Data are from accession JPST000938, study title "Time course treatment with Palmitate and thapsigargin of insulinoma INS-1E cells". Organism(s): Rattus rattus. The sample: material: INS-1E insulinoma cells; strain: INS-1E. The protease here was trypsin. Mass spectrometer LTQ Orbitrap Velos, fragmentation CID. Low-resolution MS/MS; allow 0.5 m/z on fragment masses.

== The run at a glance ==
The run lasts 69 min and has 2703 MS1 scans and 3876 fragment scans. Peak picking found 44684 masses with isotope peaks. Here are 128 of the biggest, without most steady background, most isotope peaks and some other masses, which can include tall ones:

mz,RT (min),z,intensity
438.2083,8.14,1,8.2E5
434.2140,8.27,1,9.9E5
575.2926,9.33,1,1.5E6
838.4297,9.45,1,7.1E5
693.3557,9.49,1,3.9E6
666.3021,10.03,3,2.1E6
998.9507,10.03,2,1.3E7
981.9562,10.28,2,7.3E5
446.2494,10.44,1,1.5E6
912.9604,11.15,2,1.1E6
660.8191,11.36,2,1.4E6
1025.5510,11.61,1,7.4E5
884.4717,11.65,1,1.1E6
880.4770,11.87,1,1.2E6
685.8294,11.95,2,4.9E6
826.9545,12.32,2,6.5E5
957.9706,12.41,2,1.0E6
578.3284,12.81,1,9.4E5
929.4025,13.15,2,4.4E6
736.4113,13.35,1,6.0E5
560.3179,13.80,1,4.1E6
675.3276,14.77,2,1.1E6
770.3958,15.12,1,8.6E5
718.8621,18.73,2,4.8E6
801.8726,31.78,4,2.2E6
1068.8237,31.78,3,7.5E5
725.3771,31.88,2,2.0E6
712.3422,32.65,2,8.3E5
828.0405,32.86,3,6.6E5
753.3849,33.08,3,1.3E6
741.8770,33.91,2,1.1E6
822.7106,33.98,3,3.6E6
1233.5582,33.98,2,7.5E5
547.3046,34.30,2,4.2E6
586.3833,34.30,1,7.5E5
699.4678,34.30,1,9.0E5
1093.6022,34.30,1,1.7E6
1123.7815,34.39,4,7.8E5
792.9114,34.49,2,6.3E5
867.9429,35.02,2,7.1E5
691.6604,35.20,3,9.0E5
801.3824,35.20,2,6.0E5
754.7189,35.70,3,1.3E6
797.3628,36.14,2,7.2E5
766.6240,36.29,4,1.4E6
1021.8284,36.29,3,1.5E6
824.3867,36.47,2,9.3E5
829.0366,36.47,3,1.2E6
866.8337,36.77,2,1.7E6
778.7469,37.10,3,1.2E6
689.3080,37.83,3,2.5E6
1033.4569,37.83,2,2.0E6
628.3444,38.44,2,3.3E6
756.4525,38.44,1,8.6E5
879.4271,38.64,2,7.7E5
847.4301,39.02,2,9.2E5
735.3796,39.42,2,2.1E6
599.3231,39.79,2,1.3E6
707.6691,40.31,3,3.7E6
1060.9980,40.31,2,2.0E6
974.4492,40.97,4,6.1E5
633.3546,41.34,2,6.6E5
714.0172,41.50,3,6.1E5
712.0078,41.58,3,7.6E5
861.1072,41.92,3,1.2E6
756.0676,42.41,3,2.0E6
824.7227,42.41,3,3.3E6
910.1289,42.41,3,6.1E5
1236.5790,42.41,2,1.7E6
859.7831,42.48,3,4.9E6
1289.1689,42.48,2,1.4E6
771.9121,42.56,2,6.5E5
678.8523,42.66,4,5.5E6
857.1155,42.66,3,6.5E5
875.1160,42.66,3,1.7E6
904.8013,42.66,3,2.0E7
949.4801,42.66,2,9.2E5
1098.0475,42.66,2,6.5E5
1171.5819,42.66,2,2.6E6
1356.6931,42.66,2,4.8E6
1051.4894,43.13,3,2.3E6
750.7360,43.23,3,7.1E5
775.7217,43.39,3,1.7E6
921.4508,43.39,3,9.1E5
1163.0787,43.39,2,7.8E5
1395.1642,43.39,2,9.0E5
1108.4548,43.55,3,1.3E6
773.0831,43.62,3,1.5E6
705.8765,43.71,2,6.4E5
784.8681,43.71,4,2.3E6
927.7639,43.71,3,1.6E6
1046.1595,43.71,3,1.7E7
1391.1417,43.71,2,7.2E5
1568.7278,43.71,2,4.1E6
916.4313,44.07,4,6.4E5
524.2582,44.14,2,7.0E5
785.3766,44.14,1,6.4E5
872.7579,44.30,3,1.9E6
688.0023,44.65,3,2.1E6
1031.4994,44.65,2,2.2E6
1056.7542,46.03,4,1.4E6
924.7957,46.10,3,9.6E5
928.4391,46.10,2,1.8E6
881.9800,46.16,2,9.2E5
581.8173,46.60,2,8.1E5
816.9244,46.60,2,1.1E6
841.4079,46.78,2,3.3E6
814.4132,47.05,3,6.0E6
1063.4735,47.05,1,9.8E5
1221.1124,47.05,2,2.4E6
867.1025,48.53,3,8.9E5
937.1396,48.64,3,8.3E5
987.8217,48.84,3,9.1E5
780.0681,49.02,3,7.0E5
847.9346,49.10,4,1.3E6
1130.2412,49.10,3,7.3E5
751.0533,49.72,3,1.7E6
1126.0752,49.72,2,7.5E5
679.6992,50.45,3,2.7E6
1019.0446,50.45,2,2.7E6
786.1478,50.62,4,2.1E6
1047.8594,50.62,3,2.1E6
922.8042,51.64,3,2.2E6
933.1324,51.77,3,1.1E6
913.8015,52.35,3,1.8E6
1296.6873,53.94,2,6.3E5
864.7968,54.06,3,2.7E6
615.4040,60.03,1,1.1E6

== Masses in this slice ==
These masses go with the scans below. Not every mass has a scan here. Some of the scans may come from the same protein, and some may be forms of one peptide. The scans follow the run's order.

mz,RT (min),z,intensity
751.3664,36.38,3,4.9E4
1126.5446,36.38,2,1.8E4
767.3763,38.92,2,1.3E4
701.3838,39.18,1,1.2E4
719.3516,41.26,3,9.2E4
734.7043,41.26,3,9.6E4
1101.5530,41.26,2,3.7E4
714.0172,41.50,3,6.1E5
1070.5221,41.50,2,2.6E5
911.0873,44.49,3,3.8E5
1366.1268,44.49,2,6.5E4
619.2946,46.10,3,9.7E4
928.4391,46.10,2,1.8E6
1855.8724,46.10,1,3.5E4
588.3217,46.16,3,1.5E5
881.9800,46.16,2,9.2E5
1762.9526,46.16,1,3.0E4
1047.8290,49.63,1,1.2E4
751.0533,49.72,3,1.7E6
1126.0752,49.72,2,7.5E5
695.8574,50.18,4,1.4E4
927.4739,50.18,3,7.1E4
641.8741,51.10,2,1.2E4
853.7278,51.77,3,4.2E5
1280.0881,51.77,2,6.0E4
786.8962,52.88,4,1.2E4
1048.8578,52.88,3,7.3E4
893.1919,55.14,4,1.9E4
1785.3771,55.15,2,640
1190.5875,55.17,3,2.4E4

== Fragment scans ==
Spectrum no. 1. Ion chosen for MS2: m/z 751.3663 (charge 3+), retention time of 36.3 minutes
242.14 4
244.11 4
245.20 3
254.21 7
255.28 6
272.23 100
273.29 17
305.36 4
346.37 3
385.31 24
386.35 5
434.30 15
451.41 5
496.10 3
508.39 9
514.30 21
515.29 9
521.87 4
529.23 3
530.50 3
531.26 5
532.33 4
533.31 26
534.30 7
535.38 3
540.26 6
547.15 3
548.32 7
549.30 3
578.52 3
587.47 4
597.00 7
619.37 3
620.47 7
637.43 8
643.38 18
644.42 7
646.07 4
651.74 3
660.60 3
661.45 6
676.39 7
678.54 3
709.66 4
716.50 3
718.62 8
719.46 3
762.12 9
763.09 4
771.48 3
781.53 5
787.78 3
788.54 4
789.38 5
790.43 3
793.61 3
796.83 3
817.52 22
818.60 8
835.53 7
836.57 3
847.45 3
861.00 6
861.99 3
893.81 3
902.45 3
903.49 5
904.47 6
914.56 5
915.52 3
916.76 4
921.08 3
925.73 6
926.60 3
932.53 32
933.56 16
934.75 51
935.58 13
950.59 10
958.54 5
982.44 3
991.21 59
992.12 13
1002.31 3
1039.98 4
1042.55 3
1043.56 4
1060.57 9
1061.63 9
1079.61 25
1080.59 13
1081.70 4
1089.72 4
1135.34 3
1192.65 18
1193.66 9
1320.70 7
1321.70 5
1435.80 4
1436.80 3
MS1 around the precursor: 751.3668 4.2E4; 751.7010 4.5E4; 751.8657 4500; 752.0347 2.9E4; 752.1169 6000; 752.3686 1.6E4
Peak annotations: y_2-H2O at 254.21; y_2 at 272.23; y_3 at 385.31; y_3+i at 386.35; b_1 at 434.30; y_4 at 514.30; y_4+i at 515.29; b_2 at 533.31; b_2+i at 534.30; y_10(2+) at 587.47; b_3 at 620.47; y_5 at 643.38; y_5+i at 644.42; b_11(2+) at 762.12; y_7 or b_5-H2O at 817.52; b_5 at 835.53; b_5+i at 836.57; y_8 or b_6-H2O at 932.53; b_14(2+) at 934.75; b_6 at 950.59; b_15(2+) at 991.21; y_9 at 1060.57; b_7 at 1079.61; b_7+i at 1080.59; b_8 at 1192.65; b_8+i at 1193.66; b_9 at 1320.70; b_9+i at 1321.70; b_10 at 1435.80; b_10+i at 1436.80
Top candidate: (+304.21)-EVSNTDELQDSSEELPR, 99%
Protein: Nibrin (Nbn, Q9JIL9, Rattus norvegicus)

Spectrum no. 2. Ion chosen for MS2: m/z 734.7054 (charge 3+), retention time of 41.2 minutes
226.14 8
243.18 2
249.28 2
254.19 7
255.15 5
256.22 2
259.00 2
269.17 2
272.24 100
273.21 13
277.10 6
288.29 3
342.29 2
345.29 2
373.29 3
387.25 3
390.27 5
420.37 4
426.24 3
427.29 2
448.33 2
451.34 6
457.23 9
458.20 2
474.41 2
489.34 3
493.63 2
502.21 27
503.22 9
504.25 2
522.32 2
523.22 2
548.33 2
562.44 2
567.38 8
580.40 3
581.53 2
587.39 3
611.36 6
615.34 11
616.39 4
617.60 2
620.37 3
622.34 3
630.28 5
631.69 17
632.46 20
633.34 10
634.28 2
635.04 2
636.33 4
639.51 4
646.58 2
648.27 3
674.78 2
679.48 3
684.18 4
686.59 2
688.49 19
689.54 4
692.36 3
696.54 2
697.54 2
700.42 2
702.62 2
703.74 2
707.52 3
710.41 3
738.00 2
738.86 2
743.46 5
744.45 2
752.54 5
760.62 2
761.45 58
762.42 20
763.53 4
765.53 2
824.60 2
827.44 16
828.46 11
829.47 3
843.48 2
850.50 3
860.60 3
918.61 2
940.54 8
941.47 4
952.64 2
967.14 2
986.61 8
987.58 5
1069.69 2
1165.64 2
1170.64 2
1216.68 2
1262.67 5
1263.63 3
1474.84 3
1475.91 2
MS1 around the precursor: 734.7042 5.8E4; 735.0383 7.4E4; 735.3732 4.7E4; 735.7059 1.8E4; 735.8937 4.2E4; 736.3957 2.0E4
Peak annotations: y_2-H2O at 254.19; y_2 at 272.24; y_3 at 387.25; b_1 at 420.37; y_4 at 502.21; y_4+i at 503.22; b_8(2+) at 567.38; b_4-H2O at 615.34; b_4-H2O+i at 616.39; b_9(2+) at 631.69; b_10(2+) at 688.49; y_6-H2O at 710.41; b_5-H2O at 743.46; b_5-H2O+i at 744.45; b_5 at 761.45; b_5+i at 762.42; y_7 at 827.44; y_7+i at 828.46; y_8 at 940.54; y_8+i at 941.47; b_7 at 986.61; b_7+i at 987.58; y_9 at 1069.69; y_10 at 1216.68; b_9 at 1262.67; b_9+i at 1263.63; b_11 at 1474.84; b_11+i at 1475.91
Top candidate: (+304.21)-DGGVQPQFEIVPEDDPR, 99%
Protein: Transforming growth factor beta regulator 1 (Tbrg1, Q5PQK8, Rattus norvegicus)

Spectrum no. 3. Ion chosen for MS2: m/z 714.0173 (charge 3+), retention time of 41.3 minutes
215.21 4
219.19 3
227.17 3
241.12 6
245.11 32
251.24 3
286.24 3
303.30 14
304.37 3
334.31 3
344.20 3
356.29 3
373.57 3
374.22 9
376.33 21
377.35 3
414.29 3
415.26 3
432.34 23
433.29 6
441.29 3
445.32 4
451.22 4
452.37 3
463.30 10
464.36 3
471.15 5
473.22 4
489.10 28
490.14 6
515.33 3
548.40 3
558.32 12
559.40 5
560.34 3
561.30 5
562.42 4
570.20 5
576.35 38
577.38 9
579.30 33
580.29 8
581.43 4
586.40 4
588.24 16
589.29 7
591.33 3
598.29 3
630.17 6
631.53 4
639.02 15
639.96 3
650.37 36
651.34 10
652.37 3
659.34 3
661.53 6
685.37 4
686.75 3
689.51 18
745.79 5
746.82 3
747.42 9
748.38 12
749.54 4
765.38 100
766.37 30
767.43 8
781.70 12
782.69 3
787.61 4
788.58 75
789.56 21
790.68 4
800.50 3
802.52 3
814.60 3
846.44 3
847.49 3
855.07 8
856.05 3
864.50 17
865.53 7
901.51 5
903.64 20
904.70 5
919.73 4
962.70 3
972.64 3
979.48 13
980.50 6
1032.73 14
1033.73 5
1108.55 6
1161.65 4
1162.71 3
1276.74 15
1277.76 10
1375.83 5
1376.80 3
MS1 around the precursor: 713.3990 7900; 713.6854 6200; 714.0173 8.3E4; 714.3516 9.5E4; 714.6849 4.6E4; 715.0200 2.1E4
Peak annotations: y_2-NH3 at 286.24; y_2 at 303.30; b_1 at 376.33; b_1+i at 377.35; y_3-H2O at 414.29; y_3 at 432.34; y_3+i at 433.29; b_2-H2O at 445.32; b_2 at 463.30; b_2+i at 464.36; a_3 at 548.40; y_4-H2O at 561.30; b_3 at 576.35; b_3+i at 577.38; y_4 at 579.30; y_4+i at 580.29; b_9(2+) at 639.02; y_5 at 650.37; y_5+i at 651.34; b_4 at 689.51; y_6-H2O at 747.42; y_6-NH3 at 748.38; y_6-NH3+i at 749.54; y_6 at 765.38; y_6+i at 766.37; b_12(2+) at 781.70; b_5 at 788.58; b_5+i at 789.56; b_13(2+) at 855.07; y_7 at 864.50; y_7+i at 865.53; b_6 at 903.64; b_6+i at 904.70; y_8 at 979.48; y_8+i at 980.50; b_7 at 1032.73; b_7+i at 1033.73; y_9 at 1108.55; b_8 at 1161.65; b_8+i at 1162.71; b_9 at 1276.74; b_9+i at 1277.76; b_10 at 1375.83; b_10+i at 1376.80
Top candidate: (+304.21)-ASLLVDEEDVDAM(+15.99)EQR, 99%
Protein: Nuclear pore complex protein Nup98-Nup96 (Nup98, P49793, Rattus norvegicus)

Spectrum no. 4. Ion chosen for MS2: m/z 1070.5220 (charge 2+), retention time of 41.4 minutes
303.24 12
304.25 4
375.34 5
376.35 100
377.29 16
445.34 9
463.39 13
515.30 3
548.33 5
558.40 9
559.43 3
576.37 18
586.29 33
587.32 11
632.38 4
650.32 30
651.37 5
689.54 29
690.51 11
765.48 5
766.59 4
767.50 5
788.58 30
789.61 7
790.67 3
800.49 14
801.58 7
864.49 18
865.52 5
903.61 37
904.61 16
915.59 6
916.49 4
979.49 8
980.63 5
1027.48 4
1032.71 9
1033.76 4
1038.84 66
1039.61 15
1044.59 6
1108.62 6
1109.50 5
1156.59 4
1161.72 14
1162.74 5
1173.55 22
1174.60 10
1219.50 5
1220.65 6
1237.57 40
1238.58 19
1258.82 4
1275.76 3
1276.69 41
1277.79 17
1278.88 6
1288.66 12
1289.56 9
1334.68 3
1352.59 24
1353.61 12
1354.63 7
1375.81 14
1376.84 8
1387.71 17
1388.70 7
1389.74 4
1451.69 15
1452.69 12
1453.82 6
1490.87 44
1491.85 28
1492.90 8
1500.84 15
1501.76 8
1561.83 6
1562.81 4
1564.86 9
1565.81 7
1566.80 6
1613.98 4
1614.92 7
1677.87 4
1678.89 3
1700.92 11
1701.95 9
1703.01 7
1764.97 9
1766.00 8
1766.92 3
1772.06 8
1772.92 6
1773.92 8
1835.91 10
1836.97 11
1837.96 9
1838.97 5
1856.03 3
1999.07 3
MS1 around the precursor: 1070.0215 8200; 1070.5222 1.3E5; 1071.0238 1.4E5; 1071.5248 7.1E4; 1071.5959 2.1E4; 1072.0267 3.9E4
The same neutral mass as scan 3, in a different charge state and at about the same time. Shared peaks include scan 3's b_9, b_10, y_2, y_5, y_6, y_7, y_8 and y_9.
Peak annotations: y_2 at 303.24; b_1 at 376.35; b_1+i at 377.29; b_2-H2O at 445.34; b_2 at 463.39; a_3 at 548.33; b_3-H2O at 558.40; b_3 at 576.37; y_5-H2O at 632.38; y_5 at 650.32; y_5+i at 651.37; b_4 at 689.54; b_4+i at 690.51; y_6 at 765.48; b_5 at 788.58; b_5+i at 789.61; y_7 at 864.49; y_7+i at 865.52; b_6 at 903.61; b_6+i at 904.61; y_8 at 979.49; y_8+i at 980.63; b_7 at 1032.71; b_7+i at 1033.76; y_9 at 1108.62; y_9+i at 1109.50; b_8 at 1161.72; b_8+i at 1162.74; y_10-H2O at 1219.50; y_10 at 1237.57; y_10+i at 1238.58; b_9-H2O at 1258.82; b_9 at 1276.69; b_9+i at 1277.79; y_11-H2O at 1334.68; y_11 at 1352.59; y_11+i at 1353.61; b_10 at 1375.81; b_10+i at 1376.84; y_12 at 1451.69; y_12+i at 1452.69; b_11 at 1490.87; b_11+i at 1491.85; b_12 at 1561.83; b_12+i at 1562.81; y_13 at 1564.86; y_13+i at 1565.81; y_14 at 1677.87; y_14+i at 1678.89; y_15 at 1764.97; y_15+i at 1766.00; b_14 at 1837.96; b_14+i at 1838.97
Top candidate: (+304.21)-ASLLVDEEDVDAM(+15.99)EQR, 99%
Protein: Nuclear pore complex protein Nup98-Nup96 (Nup98, P49793, Rattus norvegicus)

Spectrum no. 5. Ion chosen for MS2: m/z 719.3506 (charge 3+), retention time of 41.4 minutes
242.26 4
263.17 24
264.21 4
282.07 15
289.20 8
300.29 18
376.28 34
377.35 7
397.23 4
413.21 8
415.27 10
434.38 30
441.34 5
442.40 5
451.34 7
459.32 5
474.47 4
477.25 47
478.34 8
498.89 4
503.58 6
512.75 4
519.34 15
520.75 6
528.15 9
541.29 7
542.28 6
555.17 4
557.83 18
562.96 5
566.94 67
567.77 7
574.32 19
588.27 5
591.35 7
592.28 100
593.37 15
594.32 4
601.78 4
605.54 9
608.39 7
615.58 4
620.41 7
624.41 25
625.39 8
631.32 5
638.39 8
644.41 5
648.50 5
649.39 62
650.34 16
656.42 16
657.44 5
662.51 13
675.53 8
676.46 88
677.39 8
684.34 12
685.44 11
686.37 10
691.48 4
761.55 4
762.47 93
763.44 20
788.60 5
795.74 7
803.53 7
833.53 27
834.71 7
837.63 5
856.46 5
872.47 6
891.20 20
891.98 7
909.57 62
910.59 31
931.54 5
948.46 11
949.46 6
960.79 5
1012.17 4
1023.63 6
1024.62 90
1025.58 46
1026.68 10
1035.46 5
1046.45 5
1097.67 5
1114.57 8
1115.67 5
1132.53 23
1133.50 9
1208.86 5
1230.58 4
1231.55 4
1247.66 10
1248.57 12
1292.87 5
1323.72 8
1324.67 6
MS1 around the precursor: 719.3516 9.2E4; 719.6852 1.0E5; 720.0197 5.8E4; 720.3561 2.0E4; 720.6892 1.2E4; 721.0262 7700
Peak annotations: y_2 at 289.20; y_3 at 376.28; y_3+i at 377.35; b_1 at 434.38; y_4-H2O at 459.32; y_4 at 477.25; y_4+i at 478.34; y_10-H2O(2+) at 557.83; y_10(2+) at 566.94; y_5-H2O at 574.32; y_5 at 592.28; y_5+i at 593.37; y_11(2+) at 624.41; b_3 at 649.39; b_3+i at 650.34; b_9(2+) at 662.51; b_4 at 762.47; b_4+i at 763.44; y_7 at 833.53; y_7+i at 834.71; b_13(2+) at 891.20; b_5 at 909.57; b_5+i at 910.59; y_8 at 948.46; y_8+i at 949.46; b_6 at 1024.62; b_6+i at 1025.58; y_9 at 1035.46; y_10-H2O at 1114.57; y_10-H2O+i at 1115.67; y_10 at 1132.53; y_10+i at 1133.50; y_11 at 1247.66; b_9 at 1323.72; b_9+i at 1324.67
Top candidate: (+304.21)-ESQLFDPSDLQDTSNR, 99%
Protein: LIM and calponin homology domains 1 (Limch1, A0A8I5XVC5, Rattus norvegicus)

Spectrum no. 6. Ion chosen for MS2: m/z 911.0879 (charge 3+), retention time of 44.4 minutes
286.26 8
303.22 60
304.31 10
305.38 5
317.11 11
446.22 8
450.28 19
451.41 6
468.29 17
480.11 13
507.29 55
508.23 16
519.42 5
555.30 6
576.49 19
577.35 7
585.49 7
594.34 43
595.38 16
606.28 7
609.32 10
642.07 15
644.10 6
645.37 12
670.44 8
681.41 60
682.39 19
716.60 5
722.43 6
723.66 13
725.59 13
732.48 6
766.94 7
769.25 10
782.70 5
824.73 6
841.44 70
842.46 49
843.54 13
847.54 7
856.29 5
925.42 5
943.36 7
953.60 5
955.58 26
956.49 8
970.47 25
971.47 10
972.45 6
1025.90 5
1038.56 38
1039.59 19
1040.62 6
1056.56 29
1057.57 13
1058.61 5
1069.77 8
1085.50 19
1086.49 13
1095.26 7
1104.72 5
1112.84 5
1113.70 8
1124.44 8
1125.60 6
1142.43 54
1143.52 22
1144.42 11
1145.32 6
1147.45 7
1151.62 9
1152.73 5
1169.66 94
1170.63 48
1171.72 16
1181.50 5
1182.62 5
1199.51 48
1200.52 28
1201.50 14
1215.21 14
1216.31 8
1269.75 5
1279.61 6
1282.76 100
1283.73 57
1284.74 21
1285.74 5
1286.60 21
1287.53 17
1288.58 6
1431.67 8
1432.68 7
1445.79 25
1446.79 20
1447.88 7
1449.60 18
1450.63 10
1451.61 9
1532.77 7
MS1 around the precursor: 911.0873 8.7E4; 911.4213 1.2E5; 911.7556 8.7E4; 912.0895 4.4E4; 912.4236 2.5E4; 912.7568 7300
Peak annotations: y_2-NH3 at 286.26; y_2 at 303.22; y_3 at 450.28; y_3+i at 451.41; b_1 at 468.29; y_4 at 507.29; y_4+i at 508.23; b_2 at 555.30; y_5 at 594.34; y_5+i at 595.38; b_9(2+) at 642.07; b_3 at 670.44; y_6 at 681.41; y_6+i at 682.39; b_10(2+) at 723.66; y_13(2+) at 725.59; b_11(2+) at 766.94; y_7 at 841.44; b_6 at 955.58; b_6+i at 956.49; y_8 at 970.47; y_8+i at 971.47; b_7-H2O at 1038.56; b_7-H2O+i at 1039.59; b_7 at 1056.56; b_7+i at 1057.57; b_17(2+) at 1069.77; y_9 at 1085.50; y_9+i at 1086.49; y_10 at 1142.43; y_10+i at 1143.52; b_8-H2O at 1151.62; b_8-H2O+i at 1152.73; b_8 at 1169.66; b_8+i at 1170.63; y_11-H2O at 1181.50; y_11 at 1199.51; y_11+i at 1200.52; b_20(2+) at 1215.21; b_9 at 1282.76; b_9+i at 1283.73; y_12 at 1286.60; y_12+i at 1287.53; b_10 at 1445.79; b_10+i at 1446.79; y_13 at 1449.60; y_13+i at 1450.63; b_11 at 1532.77
Top candidate: (+304.21)-YSDGDLTLIYSGGDEC(+57.02)SSGFQR, 99%
Protein: Cation-independent mannose-6-phosphate receptor (Igf2r, G3V824, Rattus norvegicus)

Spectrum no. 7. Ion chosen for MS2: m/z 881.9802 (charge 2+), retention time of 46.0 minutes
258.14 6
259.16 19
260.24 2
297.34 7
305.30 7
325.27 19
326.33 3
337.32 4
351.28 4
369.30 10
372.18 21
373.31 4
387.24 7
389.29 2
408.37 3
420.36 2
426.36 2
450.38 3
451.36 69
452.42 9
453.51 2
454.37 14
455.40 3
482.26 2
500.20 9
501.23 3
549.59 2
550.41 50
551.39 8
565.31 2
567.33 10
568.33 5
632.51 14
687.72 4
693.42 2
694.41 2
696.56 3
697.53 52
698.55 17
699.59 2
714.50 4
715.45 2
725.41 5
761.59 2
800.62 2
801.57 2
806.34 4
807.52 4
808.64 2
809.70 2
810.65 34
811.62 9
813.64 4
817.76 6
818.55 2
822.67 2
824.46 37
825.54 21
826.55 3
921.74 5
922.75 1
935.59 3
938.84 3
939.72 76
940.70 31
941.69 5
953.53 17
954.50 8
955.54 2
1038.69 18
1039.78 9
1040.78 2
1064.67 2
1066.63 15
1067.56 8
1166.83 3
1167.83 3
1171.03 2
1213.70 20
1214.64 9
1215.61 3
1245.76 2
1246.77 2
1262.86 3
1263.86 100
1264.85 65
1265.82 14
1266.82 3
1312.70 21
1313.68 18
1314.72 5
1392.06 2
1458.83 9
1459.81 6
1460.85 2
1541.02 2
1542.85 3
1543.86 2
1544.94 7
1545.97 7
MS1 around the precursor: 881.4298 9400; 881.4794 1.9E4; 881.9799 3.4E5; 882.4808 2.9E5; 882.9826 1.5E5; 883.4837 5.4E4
Peak annotations: b_3 at 372.18; b_3+i at 373.31; y_1 at 451.36; y_1+i at 452.42; b_4-H2O at 482.26; b_4 at 500.20; b_4+i at 501.23; y_2 at 550.41; y_2+i at 551.39; y_8(2+) at 632.51; y_9(2+) at 696.56; y_3 at 697.53; y_3+i at 698.55; b_6 at 725.41; b_7-NH3 at 807.52; b_7-NH3+i at 808.64; y_4 at 810.65; y_4+i at 811.62; b_7 at 824.46; y_5-H2O at 921.74; y_5-H2O+i at 922.75; b_8-H2O at 935.59; y_5 at 939.72; y_5+i at 940.70; b_8 at 953.53; b_8+i at 954.50; y_6 at 1038.69; y_6+i at 1039.78; b_9 at 1066.63; b_9+i at 1067.56; y_7 at 1166.83; y_7+i at 1167.83; b_10 at 1213.70; b_10+i at 1214.64; y_8-H2O at 1245.76; y_8 at 1263.86; y_8+i at 1264.85; b_11 at 1312.70; b_11+i at 1313.68
Top candidate: (+42.01)-AEEQPQVELFVK(+304.21), 99%
Protein: Chloride intracellular channel protein 1 (Clic1, Q6MG61, Rattus norvegicus)

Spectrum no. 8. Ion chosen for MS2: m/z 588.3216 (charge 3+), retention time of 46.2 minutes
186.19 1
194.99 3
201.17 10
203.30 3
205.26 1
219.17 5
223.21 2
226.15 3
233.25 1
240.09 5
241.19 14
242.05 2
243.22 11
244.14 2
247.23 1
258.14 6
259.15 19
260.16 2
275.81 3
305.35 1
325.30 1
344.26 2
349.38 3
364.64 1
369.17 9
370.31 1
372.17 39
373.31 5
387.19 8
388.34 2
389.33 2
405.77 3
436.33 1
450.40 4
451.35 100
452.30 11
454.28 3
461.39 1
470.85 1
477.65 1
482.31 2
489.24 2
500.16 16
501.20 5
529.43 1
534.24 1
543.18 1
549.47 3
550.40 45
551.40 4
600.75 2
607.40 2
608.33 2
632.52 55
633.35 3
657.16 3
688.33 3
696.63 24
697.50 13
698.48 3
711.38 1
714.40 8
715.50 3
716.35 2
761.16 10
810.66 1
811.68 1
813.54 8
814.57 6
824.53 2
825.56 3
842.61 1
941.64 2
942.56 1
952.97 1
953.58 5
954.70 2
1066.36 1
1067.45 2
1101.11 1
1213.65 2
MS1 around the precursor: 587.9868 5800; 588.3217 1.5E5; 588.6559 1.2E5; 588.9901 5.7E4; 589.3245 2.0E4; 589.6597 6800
The same neutral mass as scan 7, in a different charge state and at about the same time. Recurring here: scan 7's b_7, b_8, b_10, y_1, y_2, y_3, y_8(2+) and y_9(2+).
Peak annotations: b_2 at 243.22; y_2(2+) at 275.81; a_3 at 344.26; y_3(2+) at 349.38; b_3 at 372.17; b_3+i at 373.31; y_4(2+) at 405.77; y_1 at 451.35; y_1+i at 452.30; b_4-H2O at 482.31; b_4 at 500.16; b_4+i at 501.20; y_2 at 550.40; y_2+i at 551.40; b_10(2+) at 607.40; y_8(2+) at 632.52; y_9(2+) at 696.63; y_3 at 697.50; y_3+i at 698.48; y_10(2+) at 761.16; b_7 at 824.53; y_11(2+) at 825.56; b_8 at 953.58; b_8+i at 954.70; b_10 at 1213.65
Top candidate: (+42.01)-AEEQPQVELFVK(+304.21), 99%
Protein: Chloride intracellular channel protein 1 (Clic1, Q6MG61, Rattus norvegicus)

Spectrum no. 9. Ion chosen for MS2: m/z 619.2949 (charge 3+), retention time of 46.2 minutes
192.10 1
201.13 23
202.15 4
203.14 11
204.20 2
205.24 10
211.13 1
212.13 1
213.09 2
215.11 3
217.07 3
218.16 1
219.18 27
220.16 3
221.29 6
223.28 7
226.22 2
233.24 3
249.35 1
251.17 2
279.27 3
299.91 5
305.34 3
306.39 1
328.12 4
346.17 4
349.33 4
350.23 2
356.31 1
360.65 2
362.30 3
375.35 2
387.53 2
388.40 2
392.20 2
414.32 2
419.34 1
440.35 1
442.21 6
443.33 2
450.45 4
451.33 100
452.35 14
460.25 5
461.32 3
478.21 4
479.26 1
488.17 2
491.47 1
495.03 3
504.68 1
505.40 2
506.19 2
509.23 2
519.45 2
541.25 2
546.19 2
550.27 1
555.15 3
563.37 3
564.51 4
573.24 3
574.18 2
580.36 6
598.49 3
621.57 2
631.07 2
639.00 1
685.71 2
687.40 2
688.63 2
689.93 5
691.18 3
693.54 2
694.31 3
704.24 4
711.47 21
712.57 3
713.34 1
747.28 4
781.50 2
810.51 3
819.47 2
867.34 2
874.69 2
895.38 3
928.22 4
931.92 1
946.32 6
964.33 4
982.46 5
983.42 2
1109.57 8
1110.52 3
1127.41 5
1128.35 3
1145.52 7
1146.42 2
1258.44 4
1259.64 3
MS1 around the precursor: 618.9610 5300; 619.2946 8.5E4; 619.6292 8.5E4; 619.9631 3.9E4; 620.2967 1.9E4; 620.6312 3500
Peak annotations: b_2 at 217.07; b_3-H2O at 346.17; y_1 at 451.33; y_1+i at 452.35; b_4-H2O at 460.25; b_4 at 478.21; b_4+i at 479.26; b_9(2+) at 573.24; y_2-H2O at 580.36; y_2 at 598.49; y_8(2+) at 689.93; b_6 at 704.24; y_3 at 711.47; y_3+i at 712.57; b_8 at 982.46; b_8+i at 983.42; b_9-H2O at 1127.41; b_9-H2O+i at 1128.35; b_9 at 1145.52; b_9+i at 1146.42; b_10 at 1258.44; b_10+i at 1259.64
Top candidate: (+42.01)-SSM(+15.99)NPEYDYLFK(+304.21), 99%
Protein: Ras-related protein Rab-1A (Rab1A, Q6NYB7, Rattus norvegicus)

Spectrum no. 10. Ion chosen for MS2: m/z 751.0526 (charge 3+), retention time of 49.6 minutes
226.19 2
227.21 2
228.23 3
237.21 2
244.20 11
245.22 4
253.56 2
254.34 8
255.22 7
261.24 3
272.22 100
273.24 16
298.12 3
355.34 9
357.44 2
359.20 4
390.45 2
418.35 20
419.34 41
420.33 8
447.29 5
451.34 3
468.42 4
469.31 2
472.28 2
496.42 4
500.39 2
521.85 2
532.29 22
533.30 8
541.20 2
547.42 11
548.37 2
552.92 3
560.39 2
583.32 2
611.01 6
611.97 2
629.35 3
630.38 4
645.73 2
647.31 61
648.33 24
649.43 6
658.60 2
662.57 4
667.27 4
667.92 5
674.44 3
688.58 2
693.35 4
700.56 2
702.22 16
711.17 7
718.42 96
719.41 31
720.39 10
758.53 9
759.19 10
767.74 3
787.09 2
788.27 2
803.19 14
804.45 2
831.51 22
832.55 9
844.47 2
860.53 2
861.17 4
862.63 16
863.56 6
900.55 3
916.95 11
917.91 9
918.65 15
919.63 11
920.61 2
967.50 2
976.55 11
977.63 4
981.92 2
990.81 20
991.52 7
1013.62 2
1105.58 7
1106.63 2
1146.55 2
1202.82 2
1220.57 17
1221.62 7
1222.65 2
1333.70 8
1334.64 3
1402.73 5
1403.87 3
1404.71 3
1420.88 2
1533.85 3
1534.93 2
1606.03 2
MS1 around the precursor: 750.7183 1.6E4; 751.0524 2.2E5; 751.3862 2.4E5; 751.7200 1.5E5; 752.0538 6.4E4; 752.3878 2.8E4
Peak annotations: y_2 at 272.22; a_1 at 390.45; b_1 at 418.35; y_3 at 419.34; y_3+i at 420.33; y_4 at 532.29; y_4+i at 533.30; b_2 at 547.42; b_2+i at 548.37; b_8(2+) at 611.01; y_5-NH3 at 630.38; y_5 at 647.31; y_5+i at 648.33; y_6 at 718.42; y_6+i at 719.41; b_11-H2O(2+) at 758.53; b_12(2+) at 803.19; y_7 at 831.51; y_7+i at 832.55; b_13(2+) at 860.53; b_5 at 862.63; b_5+i at 863.56; y_8-H2O at 900.55; b_14(2+) at 916.95; y_8 at 918.65; y_8+i at 919.63; b_6 at 976.55; b_6+i at 977.63; b_15(2+) at 990.81; y_9-H2O at 1013.62; b_7 at 1105.58; b_7+i at 1106.63; y_10 at 1146.55; b_8 at 1220.57; b_8+i at 1221.62; b_9 at 1333.70; b_9+i at 1334.64; b_10-H2O at 1402.73; b_10-H2O+i at 1403.87; b_11 at 1533.85; b_11+i at 1534.93
Top candidate: (+304.21)-IEDSINEDLSLADLM(+15.99)PR, 99%
Protein: Exosome RNA helicase MTR4 (Mtrex, A0A8I5ZXU0, Rattus norvegicus)

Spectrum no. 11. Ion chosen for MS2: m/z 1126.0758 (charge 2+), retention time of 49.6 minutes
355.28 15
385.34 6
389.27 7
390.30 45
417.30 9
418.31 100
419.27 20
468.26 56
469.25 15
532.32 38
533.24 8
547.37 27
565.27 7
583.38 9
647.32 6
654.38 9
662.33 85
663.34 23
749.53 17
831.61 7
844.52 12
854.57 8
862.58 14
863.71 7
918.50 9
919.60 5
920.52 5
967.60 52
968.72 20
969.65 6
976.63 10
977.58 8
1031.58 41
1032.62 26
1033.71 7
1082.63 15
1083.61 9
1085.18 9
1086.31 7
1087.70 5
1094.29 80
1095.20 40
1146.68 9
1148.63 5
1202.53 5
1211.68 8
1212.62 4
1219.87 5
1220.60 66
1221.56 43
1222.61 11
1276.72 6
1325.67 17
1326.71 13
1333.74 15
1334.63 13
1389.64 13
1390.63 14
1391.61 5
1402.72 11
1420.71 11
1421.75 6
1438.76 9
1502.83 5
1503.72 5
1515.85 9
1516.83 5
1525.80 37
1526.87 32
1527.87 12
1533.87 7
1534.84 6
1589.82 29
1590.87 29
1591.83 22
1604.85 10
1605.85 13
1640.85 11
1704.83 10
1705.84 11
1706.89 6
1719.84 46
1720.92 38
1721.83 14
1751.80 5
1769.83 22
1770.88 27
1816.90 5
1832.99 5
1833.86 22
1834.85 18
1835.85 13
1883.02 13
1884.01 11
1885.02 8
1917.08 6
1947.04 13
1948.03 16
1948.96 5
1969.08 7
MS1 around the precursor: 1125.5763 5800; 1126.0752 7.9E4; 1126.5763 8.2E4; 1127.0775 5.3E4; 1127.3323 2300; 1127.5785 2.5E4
Same neutral mass as scan 10, in a different charge state and at about the same time. Shared peaks include scan 10's b_8, b_9, b_11, y_4, y_5, y_7, y_8 and y_10.
Peak annotations: a_1 at 390.30; b_1 at 418.31; y_4 at 532.32; y_4+i at 533.24; b_2 at 547.37; y_5 at 647.32; b_3 at 662.33; b_3+i at 663.34; b_4 at 749.53; y_7 at 831.61; b_5-H2O at 844.52; b_5 at 862.58; b_5+i at 863.71; y_8 at 918.50; y_8+i at 919.60; b_6 at 976.63; y_9 at 1031.58; y_9+i at 1032.62; b_7-H2O at 1087.70; y_10 at 1146.68; b_8-H2O at 1202.53; b_8 at 1220.60; b_8+i at 1221.56; b_9 at 1333.74; b_9+i at 1334.63; y_12 at 1389.64; y_12+i at 1390.63; b_10-H2O at 1402.72; b_10 at 1420.71; b_10+i at 1421.75; y_13 at 1502.83; y_13+i at 1503.72; b_11-H2O at 1515.85; b_11 at 1533.87; b_11+i at 1534.84; y_14 at 1589.82; y_14+i at 1590.87; b_12 at 1604.85; y_15 at 1704.83; y_15+i at 1705.84; b_13 at 1719.84; b_13+i at 1720.92; y_16-NH3 at 1816.90; b_14 at 1832.99; y_16 at 1833.86; y_16+i at 1834.85
Top candidate: (+304.21)-IEDSINEDLSLADLM(+15.99)PR, 99%
Protein: Exosome RNA helicase MTR4 (Mtrex, A0A8I5ZXU0, Rattus norvegicus)

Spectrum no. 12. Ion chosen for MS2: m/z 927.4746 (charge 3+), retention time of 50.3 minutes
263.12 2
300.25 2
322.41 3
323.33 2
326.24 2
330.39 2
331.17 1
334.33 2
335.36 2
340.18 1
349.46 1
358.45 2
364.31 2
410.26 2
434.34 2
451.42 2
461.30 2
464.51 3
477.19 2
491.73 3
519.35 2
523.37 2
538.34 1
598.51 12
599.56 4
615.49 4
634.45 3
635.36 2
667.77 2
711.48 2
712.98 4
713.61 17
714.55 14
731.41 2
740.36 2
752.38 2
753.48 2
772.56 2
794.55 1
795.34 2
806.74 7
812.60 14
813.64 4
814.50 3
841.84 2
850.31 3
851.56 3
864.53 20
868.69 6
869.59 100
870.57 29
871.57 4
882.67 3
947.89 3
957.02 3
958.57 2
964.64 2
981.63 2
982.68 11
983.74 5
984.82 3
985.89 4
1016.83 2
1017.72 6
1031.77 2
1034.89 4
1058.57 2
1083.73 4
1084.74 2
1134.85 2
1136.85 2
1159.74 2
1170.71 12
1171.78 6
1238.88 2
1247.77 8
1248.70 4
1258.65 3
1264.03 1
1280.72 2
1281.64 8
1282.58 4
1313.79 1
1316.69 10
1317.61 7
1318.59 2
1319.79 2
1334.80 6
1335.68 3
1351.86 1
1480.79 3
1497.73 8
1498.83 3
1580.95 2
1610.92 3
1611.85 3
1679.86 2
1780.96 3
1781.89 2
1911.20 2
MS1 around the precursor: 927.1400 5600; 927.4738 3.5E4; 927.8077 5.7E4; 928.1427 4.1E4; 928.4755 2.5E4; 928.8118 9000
Peak annotations: y_1-NH3 at 434.34; y_1 at 451.42; b_2 at 523.37; y_2 at 598.51; y_2+i at 599.56; y_3 at 713.61; b_4 at 753.48; y_4 at 812.60; y_4+i at 813.64; y_5 at 869.59; y_5+i at 870.57; y_13(2+) at 882.67; y_6 at 982.68; y_6+i at 983.74; b_6 at 1017.72; b_16(2+) at 1034.89; y_7 at 1083.73; y_7+i at 1084.74; y_8 at 1170.71; y_8+i at 1171.78; b_8 at 1247.77; b_8+i at 1248.70; b_9-H2O at 1316.69; b_9-H2O+i at 1317.61; b_9 at 1334.80; b_9+i at 1335.68; b_10 at 1497.73; b_10+i at 1498.83; b_11 at 1610.92; b_11+i at 1611.85; b_13-H2O at 1780.96; b_13-H2O+i at 1781.89
Top candidate: (+304.21)-FADDTYTESYISTIGVDFK(+304.21), 99%
Protein: Ras-related protein Rab-1A (Rab1A, Q6NYB7, Rattus norvegicus) (or a close relative)

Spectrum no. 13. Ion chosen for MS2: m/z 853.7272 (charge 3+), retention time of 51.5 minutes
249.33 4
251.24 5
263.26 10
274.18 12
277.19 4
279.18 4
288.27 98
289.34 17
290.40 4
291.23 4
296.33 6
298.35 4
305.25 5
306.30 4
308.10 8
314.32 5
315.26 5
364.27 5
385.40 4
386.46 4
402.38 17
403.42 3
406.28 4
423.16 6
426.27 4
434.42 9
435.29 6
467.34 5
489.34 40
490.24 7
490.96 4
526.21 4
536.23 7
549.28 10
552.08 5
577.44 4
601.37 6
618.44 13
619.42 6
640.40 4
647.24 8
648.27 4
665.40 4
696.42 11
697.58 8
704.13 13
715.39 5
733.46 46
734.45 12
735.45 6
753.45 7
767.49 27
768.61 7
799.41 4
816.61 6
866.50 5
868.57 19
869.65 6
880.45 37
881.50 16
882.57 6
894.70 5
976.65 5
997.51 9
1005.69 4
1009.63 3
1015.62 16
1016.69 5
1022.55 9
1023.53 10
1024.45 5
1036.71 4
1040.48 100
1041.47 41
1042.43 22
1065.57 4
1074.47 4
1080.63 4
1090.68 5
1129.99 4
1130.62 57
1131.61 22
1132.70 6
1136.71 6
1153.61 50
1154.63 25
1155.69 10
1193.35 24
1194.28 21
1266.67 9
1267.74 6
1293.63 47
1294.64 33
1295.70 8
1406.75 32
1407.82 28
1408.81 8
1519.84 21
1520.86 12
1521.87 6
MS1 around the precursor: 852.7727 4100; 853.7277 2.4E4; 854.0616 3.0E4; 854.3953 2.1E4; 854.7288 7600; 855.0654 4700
Peak annotations: y_2 at 288.27; y_3 at 402.38; y_3+i at 403.42; a_1 at 406.28; b_1 at 434.42; y_4 at 489.34; y_4+i at 490.24; b_2 at 549.28; y_9(2+) at 577.44; y_5-NH3 at 601.37; y_5 at 618.44; y_5+i at 619.42; b_3 at 696.42; b_9(2+) at 704.13; y_6 at 733.46; y_6+i at 734.45; b_4 at 767.49; b_4+i at 768.61; b_5 at 868.57; b_5+i at 869.65; y_7 at 880.45; y_7+i at 881.50; b_6 at 1015.62; b_6+i at 1016.69; y_8-H2O at 1022.55; y_8-NH3 at 1023.53; y_8-NH3+i at 1024.45; y_8 at 1040.48; y_8+i at 1041.47; b_7 at 1130.62; b_7+i at 1131.61; y_9 at 1153.61; y_9+i at 1154.63; b_17(2+) at 1193.35; y_10 at 1266.67; y_10+i at 1267.74; b_8 at 1293.63; b_8+i at 1294.64; b_9 at 1406.75; b_9+i at 1407.82; b_10 at 1519.84; b_10+i at 1520.86
Top candidate: (+304.21)-EDFATFDYILC(+57.02)M(+15.99)DESNLR, 99%
Protein: Low molecular weight phosphotyrosine protein phosphatase (Acp1, P41498, Rattus norvegicus)

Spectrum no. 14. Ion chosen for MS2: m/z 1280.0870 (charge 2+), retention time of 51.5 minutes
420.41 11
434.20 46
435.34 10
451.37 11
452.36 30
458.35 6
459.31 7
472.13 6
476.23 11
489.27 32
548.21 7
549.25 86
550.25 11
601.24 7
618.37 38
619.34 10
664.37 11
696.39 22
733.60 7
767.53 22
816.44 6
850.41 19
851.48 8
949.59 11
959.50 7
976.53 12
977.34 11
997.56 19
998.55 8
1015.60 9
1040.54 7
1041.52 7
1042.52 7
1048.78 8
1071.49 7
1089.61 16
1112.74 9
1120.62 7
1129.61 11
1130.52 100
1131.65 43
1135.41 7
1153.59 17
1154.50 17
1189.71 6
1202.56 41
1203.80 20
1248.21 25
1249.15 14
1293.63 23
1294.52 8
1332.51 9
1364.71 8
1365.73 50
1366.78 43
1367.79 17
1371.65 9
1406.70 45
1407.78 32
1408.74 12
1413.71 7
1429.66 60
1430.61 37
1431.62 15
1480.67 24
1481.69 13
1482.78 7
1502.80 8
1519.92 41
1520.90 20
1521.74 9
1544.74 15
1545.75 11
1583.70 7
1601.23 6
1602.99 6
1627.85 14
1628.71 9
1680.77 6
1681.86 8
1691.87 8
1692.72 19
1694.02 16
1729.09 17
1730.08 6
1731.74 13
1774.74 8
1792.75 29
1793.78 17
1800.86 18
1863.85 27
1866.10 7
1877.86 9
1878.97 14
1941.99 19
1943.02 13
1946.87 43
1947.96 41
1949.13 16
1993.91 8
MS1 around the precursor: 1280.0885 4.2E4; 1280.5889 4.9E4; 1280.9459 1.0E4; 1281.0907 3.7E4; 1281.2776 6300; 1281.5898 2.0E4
The same neutral mass as scan 13, in a different charge state and at about the same time. The peaks in common include scan 13's b_7, b_8, b_9, b_10, y_4, y_5, y_8 and y_9.
Peak annotations: b_1 at 434.20; b_1+i at 435.34; y_4 at 489.27; b_2 at 549.25; b_2+i at 550.25; y_5-NH3 at 601.24; y_5 at 618.37; y_5+i at 619.34; b_3 at 696.39; b_4 at 767.53; b_5-H2O at 850.41; b_5-H2O+i at 851.48; b_6-H2O at 997.56; b_6-H2O+i at 998.55; b_6 at 1015.60; y_8 at 1040.54; b_7 at 1130.52; b_7+i at 1131.65; y_9-H2O at 1135.41; y_9 at 1153.59; b_8 at 1293.63; b_8+i at 1294.52; b_9 at 1406.70; b_9+i at 1407.78; y_11 at 1429.66; y_11+i at 1430.61; b_10 at 1519.92; b_10+i at 1520.90; y_12 at 1544.74; y_12+i at 1545.75; y_13 at 1691.87; y_14-H2O at 1774.74; y_14 at 1792.75; y_14+i at 1793.78; y_15 at 1863.85; b_13 at 1941.99; b_13+i at 1943.02; y_16-NH3 at 1993.91
Top candidate: (+304.21)-EDFATFDYILC(+57.02)M(+15.99)DESNLR, 99%
Protein: Low molecular weight phosphotyrosine protein phosphatase (Acp1, P41498, Rattus norvegicus)

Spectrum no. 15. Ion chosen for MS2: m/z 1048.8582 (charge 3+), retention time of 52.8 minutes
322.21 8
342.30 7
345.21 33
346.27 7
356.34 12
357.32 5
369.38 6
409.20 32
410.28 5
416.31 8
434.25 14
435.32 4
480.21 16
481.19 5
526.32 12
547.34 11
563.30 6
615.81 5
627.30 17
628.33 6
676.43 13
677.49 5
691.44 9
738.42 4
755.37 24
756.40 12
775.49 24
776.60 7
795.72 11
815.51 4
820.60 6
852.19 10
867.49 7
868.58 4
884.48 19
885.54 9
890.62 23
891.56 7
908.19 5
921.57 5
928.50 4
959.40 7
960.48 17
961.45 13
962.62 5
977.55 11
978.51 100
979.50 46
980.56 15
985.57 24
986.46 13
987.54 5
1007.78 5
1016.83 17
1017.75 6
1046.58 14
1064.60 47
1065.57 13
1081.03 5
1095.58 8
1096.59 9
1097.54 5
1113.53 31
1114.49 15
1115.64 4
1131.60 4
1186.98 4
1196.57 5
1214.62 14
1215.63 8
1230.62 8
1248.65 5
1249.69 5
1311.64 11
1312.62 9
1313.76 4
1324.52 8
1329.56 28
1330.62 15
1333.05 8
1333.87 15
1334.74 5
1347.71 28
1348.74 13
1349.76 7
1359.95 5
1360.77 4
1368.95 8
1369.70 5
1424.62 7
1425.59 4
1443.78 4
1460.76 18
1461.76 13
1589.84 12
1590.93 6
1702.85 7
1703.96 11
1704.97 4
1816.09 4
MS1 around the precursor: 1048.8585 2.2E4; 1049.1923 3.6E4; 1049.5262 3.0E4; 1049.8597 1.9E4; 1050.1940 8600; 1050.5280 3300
Peak annotations: y_2 at 322.21; y_3 at 409.20; y_3+i at 410.28; b_1 at 434.25; b_1+i at 435.32; y_4 at 480.21; y_4+i at 481.19; b_2 at 547.34; y_5 at 627.30; y_5+i at 628.33; b_3 at 676.43; b_3+i at 677.49; y_6-NH3 at 738.42; y_6 at 755.37; y_6+i at 756.40; b_4 at 775.49; b_4+i at 776.60; b_13(2+) at 852.19; y_7 at 884.48; y_7+i at 885.54; b_5 or y_16-H2O(2+) at 890.62; b_6 at 977.55; y_8 at 985.57; y_8+i at 986.46; b_16(2+) at 1016.83; b_7-H2O at 1046.58; b_7 at 1064.60; b_7+i at 1065.57; y_10-H2O at 1095.58; y_10 at 1113.53; y_10+i at 1114.49; y_11-H2O at 1196.57; y_11 at 1214.62; y_11+i at 1215.63; b_9-H2O at 1230.62; b_9 at 1248.65; y_12-H2O at 1311.64; y_12-H2O+i at 1312.62; y_12 at 1329.56; y_12+i at 1330.62; b_22(2+) at 1333.05; b_10 at 1347.71; b_10+i at 1348.74; b_23(2+) at 1368.95; y_13-H2O at 1424.62; y_13-H2O+i at 1425.59; b_11 at 1460.76; b_11+i at 1461.76; b_12 at 1589.84; b_12+i at 1590.93; b_13 at 1702.85; b_14 at 1816.09
Top candidate: (+304.21)-EIEVDSSPSVLEILDTAGTEQFASM(+15.99)R, 99%
Protein: Ras-related protein Rap-2b (Rap2b, P61227, Rattus norvegicus)

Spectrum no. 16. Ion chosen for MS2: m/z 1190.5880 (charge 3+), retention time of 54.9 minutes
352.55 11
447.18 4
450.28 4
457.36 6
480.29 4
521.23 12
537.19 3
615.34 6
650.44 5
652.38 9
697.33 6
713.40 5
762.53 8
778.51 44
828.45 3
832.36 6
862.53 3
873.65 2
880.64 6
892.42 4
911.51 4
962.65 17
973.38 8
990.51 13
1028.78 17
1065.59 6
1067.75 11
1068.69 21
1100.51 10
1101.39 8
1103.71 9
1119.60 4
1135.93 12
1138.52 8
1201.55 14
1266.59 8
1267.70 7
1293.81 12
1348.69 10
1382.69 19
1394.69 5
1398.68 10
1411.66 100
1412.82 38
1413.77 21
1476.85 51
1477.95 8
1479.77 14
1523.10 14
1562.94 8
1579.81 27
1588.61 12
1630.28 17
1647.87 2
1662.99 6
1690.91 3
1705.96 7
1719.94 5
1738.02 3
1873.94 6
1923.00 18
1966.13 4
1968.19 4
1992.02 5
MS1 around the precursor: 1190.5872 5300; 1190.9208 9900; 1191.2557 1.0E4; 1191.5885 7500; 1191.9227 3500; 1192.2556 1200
Peak annotations: y_3 at 450.28; y_4 at 521.23; b_2 at 615.34; y_5 at 650.44; y_6 at 778.51; y_8 at 990.51; y_9 at 1119.60; b_8 at 1201.55; y_10 at 1266.59; y_10+i at 1267.70; b_10-NH3 at 1394.69; b_10 at 1411.66; b_10+i at 1412.82; y_12 at 1476.85; y_12+i at 1477.95; b_12 at 1579.81; y_14 at 1719.94; b_14 at 1738.02; b_16 at 1966.13
Top candidate: (+304.21)-M(+15.99)YPTDDSAPLPAGTLDQPLFEVIQEAM(+15.99)QR, 99%
Protein: Glycogen debranching enzyme (Agl, A6HVA9, Rattus norvegicus)

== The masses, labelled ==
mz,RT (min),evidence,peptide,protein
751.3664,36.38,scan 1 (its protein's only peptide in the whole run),(+304.21)-EVSNTDELQDSSEELPR,Nbn (rests on one peptide)
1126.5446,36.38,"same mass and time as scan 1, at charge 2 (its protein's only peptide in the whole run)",(+304.21)-EVSNTDELQDSSEELPR,Nbn (rests on one peptide)
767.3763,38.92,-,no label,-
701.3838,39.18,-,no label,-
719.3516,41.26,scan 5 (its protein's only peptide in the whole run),(+304.21)-ESQLFDPSDLQDTSNR,Limch1 (rests on one peptide)
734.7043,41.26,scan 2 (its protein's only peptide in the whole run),(+304.21)-DGGVQPQFEIVPEDDPR,Tbrg1 (rests on one peptide)
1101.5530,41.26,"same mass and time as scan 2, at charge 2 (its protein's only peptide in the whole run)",(+304.21)-DGGVQPQFEIVPEDDPR,Tbrg1 (rests on one peptide)
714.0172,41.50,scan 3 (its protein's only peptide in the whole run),(+304.21)-ASLLVDEEDVDAM(+15.99)EQR,Nup98 (rests on one peptide)
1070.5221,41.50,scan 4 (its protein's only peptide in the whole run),(+304.21)-ASLLVDEEDVDAM(+15.99)EQR,Nup98 (rests on one peptide)
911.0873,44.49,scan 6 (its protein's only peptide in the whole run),(+304.21)-YSDGDLTLIYSGGDEC(+57.02)SSGFQR,Igf2r (rests on one peptide)
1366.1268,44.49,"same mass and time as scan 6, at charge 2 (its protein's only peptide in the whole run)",(+304.21)-YSDGDLTLIYSGGDEC(+57.02)SSGFQR,Igf2r (rests on one peptide)
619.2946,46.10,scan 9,(+42.01)-SSM(+15.99)NPEYDYLFK(+304.21),Rab1A
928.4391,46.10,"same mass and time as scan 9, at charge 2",(+42.01)-SSM(+15.99)NPEYDYLFK(+304.21),Rab1A
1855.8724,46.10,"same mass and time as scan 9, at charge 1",(+42.01)-SSM(+15.99)NPEYDYLFK(+304.21),Rab1A
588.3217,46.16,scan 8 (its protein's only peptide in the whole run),(+42.01)-AEEQPQVELFVK(+304.21),Clic1 (rests on one peptide)
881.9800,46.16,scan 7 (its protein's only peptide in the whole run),(+42.01)-AEEQPQVELFVK(+304.21),Clic1 (rests on one peptide)
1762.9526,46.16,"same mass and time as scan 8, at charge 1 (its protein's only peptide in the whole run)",(+42.01)-AEEQPQVELFVK(+304.21),Clic1 (rests on one peptide)
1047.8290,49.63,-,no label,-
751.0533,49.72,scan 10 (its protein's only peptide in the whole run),(+304.21)-IEDSINEDLSLADLM(+15.99)PR,Mtrex (rests on one peptide)
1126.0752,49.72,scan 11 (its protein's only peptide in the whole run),(+304.21)-IEDSINEDLSLADLM(+15.99)PR,Mtrex (rests on one peptide)
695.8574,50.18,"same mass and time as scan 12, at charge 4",(+304.21)-FADDTYTESYISTIGVDFK(+304.21),Rab1A (or a close relative)
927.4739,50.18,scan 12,(+304.21)-FADDTYTESYISTIGVDFK(+304.21),Rab1A (or a close relative)
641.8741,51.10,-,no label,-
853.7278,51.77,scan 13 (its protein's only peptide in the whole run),(+304.21)-EDFATFDYILC(+57.02)M(+15.99)DESNLR,Acp1 (rests on one peptide)
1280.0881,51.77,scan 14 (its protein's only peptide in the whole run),(+304.21)-EDFATFDYILC(+57.02)M(+15.99)DESNLR,Acp1 (rests on one peptide)
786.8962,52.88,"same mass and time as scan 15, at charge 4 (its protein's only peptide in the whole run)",(+304.21)-EIEVDSSPSVLEILDTAGTEQFASM(+15.99)R,Rap2b (rests on one peptide)
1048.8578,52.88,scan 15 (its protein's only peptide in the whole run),(+304.21)-EIEVDSSPSVLEILDTAGTEQFASM(+15.99)R,Rap2b (rests on one peptide)
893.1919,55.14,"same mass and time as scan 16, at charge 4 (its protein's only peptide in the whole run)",(+304.21)-M(+15.99)YPTDDSAPLPAGTLDQPLFEVIQEAM(+15.99)QR,Agl (rests on one peptide)
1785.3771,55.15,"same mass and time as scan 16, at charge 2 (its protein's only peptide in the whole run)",(+304.21)-M(+15.99)YPTDDSAPLPAGTLDQPLFEVIQEAM(+15.99)QR,Agl (rests on one peptide)
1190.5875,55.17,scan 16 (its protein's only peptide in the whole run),(+304.21)-M(+15.99)YPTDDSAPLPAGTLDQPLFEVIQEAM(+15.99)QR,Agl (rests on one peptide)

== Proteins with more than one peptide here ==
- Scans 9 and 12: 2 peptides of Ras-related protein Rab-1A (Rab1A, Q6NYB7, Rattus norvegicus). These scans cover residues 2-13 and 31-49 of its 205 residues. 1 of the peptides could also come from a close relative.